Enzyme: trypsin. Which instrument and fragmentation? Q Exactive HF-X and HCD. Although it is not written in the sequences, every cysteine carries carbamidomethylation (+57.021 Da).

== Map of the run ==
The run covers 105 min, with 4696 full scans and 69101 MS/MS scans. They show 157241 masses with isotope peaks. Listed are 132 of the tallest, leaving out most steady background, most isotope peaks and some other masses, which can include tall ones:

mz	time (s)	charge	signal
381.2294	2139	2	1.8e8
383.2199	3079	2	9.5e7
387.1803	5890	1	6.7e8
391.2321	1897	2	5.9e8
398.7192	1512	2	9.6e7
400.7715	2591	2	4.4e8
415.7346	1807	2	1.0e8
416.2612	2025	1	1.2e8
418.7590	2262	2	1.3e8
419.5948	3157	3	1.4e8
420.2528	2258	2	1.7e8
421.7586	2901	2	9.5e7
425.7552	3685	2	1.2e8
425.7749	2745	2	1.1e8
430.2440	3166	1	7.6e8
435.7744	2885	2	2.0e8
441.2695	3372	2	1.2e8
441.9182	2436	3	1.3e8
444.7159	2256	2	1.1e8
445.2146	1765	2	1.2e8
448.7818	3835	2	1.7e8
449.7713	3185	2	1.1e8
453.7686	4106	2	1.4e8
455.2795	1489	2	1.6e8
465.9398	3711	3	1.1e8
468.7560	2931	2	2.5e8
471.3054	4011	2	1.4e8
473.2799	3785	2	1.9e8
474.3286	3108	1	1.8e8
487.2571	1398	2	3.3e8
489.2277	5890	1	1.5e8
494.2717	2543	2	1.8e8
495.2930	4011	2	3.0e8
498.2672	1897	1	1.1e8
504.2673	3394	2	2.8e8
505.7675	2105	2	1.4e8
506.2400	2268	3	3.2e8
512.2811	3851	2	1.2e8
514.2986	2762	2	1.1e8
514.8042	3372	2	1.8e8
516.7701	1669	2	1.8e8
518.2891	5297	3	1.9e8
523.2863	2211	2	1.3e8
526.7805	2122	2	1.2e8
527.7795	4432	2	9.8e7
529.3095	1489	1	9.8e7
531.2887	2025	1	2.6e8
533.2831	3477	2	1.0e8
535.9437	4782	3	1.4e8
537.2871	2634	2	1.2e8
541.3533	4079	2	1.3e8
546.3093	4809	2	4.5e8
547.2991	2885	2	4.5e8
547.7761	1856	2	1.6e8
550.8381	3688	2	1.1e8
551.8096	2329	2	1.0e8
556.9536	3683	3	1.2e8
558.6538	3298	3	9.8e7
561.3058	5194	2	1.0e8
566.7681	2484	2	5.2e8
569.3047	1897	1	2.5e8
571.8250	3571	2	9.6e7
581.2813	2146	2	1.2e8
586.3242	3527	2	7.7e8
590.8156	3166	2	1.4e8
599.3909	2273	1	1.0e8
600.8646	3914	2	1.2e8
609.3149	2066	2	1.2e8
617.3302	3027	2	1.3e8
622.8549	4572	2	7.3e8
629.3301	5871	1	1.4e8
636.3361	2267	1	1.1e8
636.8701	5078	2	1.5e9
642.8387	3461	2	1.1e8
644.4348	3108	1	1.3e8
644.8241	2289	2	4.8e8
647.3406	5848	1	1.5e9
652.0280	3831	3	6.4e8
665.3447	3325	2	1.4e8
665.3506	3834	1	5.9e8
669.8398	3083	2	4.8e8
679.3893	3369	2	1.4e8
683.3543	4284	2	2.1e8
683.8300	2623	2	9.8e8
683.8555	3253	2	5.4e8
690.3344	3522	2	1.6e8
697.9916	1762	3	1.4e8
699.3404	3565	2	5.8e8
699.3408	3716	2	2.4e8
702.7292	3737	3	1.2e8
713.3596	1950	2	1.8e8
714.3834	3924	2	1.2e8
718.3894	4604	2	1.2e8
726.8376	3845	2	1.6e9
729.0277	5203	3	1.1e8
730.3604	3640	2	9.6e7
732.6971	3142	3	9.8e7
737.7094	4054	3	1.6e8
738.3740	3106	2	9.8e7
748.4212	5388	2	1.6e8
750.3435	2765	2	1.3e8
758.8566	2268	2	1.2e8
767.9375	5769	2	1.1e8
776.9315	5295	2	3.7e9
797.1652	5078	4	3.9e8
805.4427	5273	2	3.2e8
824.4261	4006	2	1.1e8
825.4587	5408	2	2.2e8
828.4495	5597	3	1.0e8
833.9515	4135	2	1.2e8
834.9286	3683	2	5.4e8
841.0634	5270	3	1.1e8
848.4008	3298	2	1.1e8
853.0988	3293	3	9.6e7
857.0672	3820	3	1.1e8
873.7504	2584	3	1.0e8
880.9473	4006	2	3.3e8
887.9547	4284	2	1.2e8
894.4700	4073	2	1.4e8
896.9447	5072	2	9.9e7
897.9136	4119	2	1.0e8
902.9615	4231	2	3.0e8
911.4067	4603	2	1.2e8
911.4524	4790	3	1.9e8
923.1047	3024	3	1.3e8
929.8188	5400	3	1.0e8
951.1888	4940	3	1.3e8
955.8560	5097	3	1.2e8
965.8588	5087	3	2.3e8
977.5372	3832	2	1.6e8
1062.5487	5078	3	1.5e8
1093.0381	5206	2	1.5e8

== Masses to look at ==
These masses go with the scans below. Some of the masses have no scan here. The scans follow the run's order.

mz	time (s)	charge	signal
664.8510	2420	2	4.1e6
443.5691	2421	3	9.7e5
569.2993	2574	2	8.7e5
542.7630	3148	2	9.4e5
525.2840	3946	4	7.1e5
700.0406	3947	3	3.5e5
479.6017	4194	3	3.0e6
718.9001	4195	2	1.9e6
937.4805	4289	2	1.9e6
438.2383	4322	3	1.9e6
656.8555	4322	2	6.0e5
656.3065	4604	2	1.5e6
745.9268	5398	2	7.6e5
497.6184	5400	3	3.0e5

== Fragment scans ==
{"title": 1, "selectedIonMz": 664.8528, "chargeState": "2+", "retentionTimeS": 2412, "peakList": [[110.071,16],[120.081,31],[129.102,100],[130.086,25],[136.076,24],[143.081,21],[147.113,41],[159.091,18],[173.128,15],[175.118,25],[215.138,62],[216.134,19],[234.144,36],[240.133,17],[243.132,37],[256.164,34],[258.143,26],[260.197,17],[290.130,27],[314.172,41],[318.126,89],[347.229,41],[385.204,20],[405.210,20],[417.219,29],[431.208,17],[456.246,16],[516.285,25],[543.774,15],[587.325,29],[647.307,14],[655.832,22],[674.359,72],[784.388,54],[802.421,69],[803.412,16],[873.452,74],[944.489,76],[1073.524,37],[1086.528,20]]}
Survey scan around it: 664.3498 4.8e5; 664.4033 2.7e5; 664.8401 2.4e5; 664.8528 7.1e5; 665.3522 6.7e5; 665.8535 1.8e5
Sequence: AALEAAQSAVNQR (prob. 99%)
Assigned peaks:
  143.081 b2
  175.118 y1
  240.133 internal SAV-H2O
  256.164 b3
  258.143 internal SAV
  314.172 internal ALE
  385.204 b4
  417.219 y3
  456.246 b5
  516.285 y4
  587.325 y5
  655.832 p-H2O^2
  674.359 y6
  802.421 y7
  873.452 y8
  944.489 y9
  1073.524 y10

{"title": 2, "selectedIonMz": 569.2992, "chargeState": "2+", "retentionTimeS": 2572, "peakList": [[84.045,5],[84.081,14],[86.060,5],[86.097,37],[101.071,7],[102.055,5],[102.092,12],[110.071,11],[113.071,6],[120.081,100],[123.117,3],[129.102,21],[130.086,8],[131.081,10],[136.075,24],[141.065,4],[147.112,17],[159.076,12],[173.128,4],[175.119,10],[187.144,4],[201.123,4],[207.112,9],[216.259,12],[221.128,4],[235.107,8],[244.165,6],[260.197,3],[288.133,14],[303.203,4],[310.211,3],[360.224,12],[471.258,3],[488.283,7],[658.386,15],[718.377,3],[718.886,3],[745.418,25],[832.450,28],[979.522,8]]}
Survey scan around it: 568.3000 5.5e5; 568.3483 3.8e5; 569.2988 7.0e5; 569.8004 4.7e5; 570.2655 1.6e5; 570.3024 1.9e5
Sequence: GTFSSGLQGGVK (prob. 99%)
Assigned peaks:
  84.045 imm Q-NH3
  84.081 imm K-NH3
  86.097 imm L/I
  101.071 imm Q
  120.081 imm F
  129.102 y1-H2O
  130.086 y1-NH3
  131.081 a2
  141.065 b2-H2O
  147.112 y1
  159.076 b2
  207.112 internal FS-CO
  235.107 internal FS
  288.133 b3-H2O
  303.203 y3
  360.224 y4
  471.258 y5-NH3
  488.283 y5
  658.386 y7
  745.418 y8
  832.450 y9
  979.522 y10

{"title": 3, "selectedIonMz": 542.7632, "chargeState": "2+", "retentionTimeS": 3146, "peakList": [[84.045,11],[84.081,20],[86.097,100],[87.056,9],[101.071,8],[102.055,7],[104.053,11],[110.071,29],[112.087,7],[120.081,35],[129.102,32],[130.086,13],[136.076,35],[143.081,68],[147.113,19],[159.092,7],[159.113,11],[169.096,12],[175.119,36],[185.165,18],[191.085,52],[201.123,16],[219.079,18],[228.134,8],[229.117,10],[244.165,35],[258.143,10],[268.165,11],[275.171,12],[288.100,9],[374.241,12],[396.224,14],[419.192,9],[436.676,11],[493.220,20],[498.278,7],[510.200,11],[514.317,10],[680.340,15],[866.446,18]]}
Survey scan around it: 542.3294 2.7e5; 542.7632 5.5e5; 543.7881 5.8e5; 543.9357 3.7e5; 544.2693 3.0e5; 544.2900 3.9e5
Sequence: SMSVYCIPK (prob. 99%)
Assigned peaks:
  84.081 imm K-NH3
  86.097 imm L/I
  104.053 imm M
  129.102 y1-H2O
  130.086 y1-NH3
  136.076 imm Y
  147.113 y1
  191.085 a2
  219.079 b2
  244.165 y2
  288.100 b3-H2O
  510.200 internal SVYC
  680.340 y5
  866.446 y7

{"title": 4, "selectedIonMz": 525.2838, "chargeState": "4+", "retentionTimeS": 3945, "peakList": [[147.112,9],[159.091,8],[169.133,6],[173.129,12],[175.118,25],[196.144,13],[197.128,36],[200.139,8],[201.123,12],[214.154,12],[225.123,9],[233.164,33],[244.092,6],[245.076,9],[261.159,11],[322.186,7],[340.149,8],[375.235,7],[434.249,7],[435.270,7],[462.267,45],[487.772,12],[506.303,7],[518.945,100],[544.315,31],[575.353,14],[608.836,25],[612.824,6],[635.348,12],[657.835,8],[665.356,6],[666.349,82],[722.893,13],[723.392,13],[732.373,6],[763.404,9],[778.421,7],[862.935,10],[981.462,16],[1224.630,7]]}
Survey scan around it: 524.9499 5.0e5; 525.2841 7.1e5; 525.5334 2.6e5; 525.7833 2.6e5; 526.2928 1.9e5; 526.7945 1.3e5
Sequence: LFINEEKPHNIQEAIFR (prob. 99%)
Assigned peaks:
  175.118 y1
  233.164 a2
  261.159 b2
  322.186 y2
  435.270 y3
  506.303 y4
  612.824 y10^2
  635.348 y5
  732.373 b12^2
  763.404 y6
  862.935 y14^2
  1224.630 y10

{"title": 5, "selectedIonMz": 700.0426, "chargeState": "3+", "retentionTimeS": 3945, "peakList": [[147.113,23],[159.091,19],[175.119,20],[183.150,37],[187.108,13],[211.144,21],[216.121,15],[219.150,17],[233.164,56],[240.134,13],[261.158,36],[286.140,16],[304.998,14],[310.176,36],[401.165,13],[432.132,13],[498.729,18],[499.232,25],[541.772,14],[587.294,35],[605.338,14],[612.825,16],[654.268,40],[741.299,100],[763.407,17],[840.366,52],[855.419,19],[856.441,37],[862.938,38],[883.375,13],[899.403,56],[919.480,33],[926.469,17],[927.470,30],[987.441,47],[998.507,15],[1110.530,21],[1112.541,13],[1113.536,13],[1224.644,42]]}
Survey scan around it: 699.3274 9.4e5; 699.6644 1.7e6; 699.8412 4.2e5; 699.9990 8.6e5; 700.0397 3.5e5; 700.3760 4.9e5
Same neutral mass as scan 4, in a different charge state and at about the same time. The peaks in common include scan 4's b2, y1, y6, y10, y10^2 and y14^2.
Sequence: LFINEEKPHNIQEAIFR (prob. 90%)
Assigned peaks:
  175.119 y1
  233.164 a2
  261.158 b2
  612.825 y10^2
  763.407 y6
  862.938 y14^2
  919.480 y15^2
  1224.644 y10

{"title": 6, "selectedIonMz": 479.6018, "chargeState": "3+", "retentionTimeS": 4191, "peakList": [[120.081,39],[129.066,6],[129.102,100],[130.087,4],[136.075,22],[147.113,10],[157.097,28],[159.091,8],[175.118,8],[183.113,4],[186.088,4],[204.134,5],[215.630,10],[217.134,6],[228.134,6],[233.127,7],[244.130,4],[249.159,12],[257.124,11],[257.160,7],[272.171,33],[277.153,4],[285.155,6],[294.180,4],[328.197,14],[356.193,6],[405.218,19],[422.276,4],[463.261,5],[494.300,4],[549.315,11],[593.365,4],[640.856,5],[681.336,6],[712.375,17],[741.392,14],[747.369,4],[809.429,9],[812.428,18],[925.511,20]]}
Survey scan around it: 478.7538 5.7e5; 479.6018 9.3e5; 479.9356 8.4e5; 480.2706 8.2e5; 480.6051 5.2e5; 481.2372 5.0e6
Sequence: GVAGAGVLAGFDKFK (prob. 99%)
Assigned peaks:
  120.081 imm F
  129.066 internal AG
  129.102 a2
  130.087 y1-NH3
  147.113 y1
  157.097 b2
  186.088 internal GAG
  228.134 b3
  244.130 internal DK
  257.124 internal AGAG
  257.160 a4
  277.153 y2-NH3
  285.155 b4
  294.180 y2
  328.197 a5
  356.193 b5
  422.276 y3
  463.261 y8^2
  640.856 y13^2
  741.392 y6
  812.428 y7
  925.511 y8

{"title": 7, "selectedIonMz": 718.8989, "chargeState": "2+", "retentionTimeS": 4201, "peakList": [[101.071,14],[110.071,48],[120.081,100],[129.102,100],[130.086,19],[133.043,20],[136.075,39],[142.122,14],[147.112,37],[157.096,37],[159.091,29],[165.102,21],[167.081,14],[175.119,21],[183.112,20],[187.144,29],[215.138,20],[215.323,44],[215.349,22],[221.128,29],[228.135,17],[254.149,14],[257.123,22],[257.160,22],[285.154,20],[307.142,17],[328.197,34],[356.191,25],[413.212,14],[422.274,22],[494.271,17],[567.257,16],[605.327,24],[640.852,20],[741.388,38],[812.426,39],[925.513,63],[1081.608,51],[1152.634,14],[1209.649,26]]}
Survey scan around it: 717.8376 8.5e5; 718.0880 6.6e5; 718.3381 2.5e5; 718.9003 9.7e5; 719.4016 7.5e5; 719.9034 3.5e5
The same neutral mass as scan 6, in a different charge state and at about the same time. Shared peaks include that scan's b4, b5, y1, y3, y6, y7, y8 and y13^2.
Sequence: GVAGAGVLAGFDKFK (prob. 99%)
Assigned peaks:
  120.081 imm F
  129.102 a2
  130.086 y1-NH3
  147.112 y1
  157.096 b2
  228.135 b3
  257.123 internal AGAG
  257.160 a4
  285.154 b4
  328.197 a5
  356.191 b5
  413.212 b6
  422.274 y3
  494.271 b7-H2O
  605.327 y12^2
  640.852 y13^2
  741.388 y6
  812.426 y7
  925.513 y8
  1081.608 y10
  1152.634 y11
  1209.649 y12

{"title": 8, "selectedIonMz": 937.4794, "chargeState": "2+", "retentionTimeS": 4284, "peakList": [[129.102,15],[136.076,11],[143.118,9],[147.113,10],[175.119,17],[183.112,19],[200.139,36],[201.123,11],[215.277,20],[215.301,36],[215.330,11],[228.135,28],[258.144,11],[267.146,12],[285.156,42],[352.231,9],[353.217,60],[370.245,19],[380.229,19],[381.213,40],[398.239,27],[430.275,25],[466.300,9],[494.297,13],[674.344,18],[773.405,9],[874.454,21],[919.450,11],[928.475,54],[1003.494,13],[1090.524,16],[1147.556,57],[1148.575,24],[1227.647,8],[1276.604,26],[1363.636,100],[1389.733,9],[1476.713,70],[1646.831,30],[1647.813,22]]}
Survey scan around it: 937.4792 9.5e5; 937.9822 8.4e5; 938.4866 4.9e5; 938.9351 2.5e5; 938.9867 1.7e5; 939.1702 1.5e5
Sequence: unknown

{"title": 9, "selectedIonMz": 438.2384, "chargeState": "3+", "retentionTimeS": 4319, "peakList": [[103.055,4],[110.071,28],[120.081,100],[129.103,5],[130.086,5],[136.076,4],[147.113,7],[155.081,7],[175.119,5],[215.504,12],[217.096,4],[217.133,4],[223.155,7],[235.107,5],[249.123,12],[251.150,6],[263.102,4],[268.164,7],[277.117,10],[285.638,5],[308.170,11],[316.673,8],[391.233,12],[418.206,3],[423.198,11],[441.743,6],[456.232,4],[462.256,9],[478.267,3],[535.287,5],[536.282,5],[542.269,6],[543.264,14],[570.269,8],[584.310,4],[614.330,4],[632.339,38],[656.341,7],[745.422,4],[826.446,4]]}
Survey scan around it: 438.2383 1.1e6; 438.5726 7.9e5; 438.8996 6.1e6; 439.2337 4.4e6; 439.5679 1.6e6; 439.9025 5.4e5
Sequence: FELPGLLSGSHR (prob. 99%)
Assigned peaks:
  110.071 imm H
  120.081 imm F
  155.081 internal PG
  175.119 y1
  249.123 a2
  268.164 internal LPG
  277.117 b2
  456.232 y4
  462.256 y9^2
  543.264 y5
  656.341 y6
  826.446 y8

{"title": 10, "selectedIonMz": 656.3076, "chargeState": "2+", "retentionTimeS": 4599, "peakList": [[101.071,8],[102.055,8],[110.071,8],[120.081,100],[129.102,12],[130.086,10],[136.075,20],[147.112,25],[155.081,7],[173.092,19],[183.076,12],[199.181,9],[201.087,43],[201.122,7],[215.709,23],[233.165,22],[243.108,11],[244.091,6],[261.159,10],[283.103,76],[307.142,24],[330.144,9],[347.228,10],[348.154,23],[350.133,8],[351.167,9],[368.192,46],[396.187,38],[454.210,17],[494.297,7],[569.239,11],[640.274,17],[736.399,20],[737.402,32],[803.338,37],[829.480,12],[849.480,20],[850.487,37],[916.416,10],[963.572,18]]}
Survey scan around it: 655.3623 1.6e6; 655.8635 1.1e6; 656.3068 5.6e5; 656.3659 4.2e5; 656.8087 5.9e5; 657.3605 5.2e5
Sequence: [-17.0265]-QGNLLYADFCK (prob. 99%)
Assigned peaks:
  101.071 imm Q
  120.081 imm F
  129.102 y1-H2O
  130.086 y1-NH3
  136.075 imm Y
  147.112 y1
  283.103 b3
  307.142 y2
  350.133 internal YAD
  368.192 a4
  396.187 b4
  454.210 y3
  569.239 y4
  640.274 y5
  803.338 y6
  916.416 y7

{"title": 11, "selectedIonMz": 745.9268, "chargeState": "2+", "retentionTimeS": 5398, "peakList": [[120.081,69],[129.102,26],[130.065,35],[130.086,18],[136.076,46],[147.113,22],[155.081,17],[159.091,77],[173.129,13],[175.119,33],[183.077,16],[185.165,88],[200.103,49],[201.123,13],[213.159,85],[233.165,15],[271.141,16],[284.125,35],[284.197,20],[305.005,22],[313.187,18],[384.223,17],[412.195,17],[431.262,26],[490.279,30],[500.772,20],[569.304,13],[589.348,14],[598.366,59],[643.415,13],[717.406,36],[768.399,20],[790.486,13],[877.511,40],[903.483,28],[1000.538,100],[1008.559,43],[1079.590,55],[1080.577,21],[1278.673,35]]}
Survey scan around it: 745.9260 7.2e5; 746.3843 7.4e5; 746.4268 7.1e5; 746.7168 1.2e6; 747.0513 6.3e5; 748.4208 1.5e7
Sequence: VLAQAMSFLVNGIK (prob. 99%)
Assigned peaks:
  120.081 imm F
  129.102 y1-H2O
  130.086 y1-NH3
  147.113 y1
  185.165 a2
  213.159 b2
  271.141 internal AQA
  284.197 b3
  313.187 internal LAQ
  384.223 internal LAQA
  431.262 y4
  643.415 y6
  790.486 y7
  877.511 y8
  1008.559 y9
  1079.590 y10
  1278.673 y12

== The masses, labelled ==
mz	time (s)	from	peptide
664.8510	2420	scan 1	AALEAAQSAVNQR
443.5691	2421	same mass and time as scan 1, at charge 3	AALEAAQSAVNQR
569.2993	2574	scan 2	GTFSSGLQGGVK
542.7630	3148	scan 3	SMSVYCIPK
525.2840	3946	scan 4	LFINEEKPHNIQEAIFR
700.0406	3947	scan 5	LFINEEKPHNIQEAIFR
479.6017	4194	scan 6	GVAGAGVLAGFDKFK
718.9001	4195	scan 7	GVAGAGVLAGFDKFK
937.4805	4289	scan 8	unlabelled
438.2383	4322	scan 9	FELPGLLSGSHR
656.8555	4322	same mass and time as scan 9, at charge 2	FELPGLLSGSHR
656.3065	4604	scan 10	[-17.0265]-QGNLLYADFCK
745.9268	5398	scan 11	VLAQAMSFLVNGIK
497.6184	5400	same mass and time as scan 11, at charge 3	VLAQAMSFLVNGIK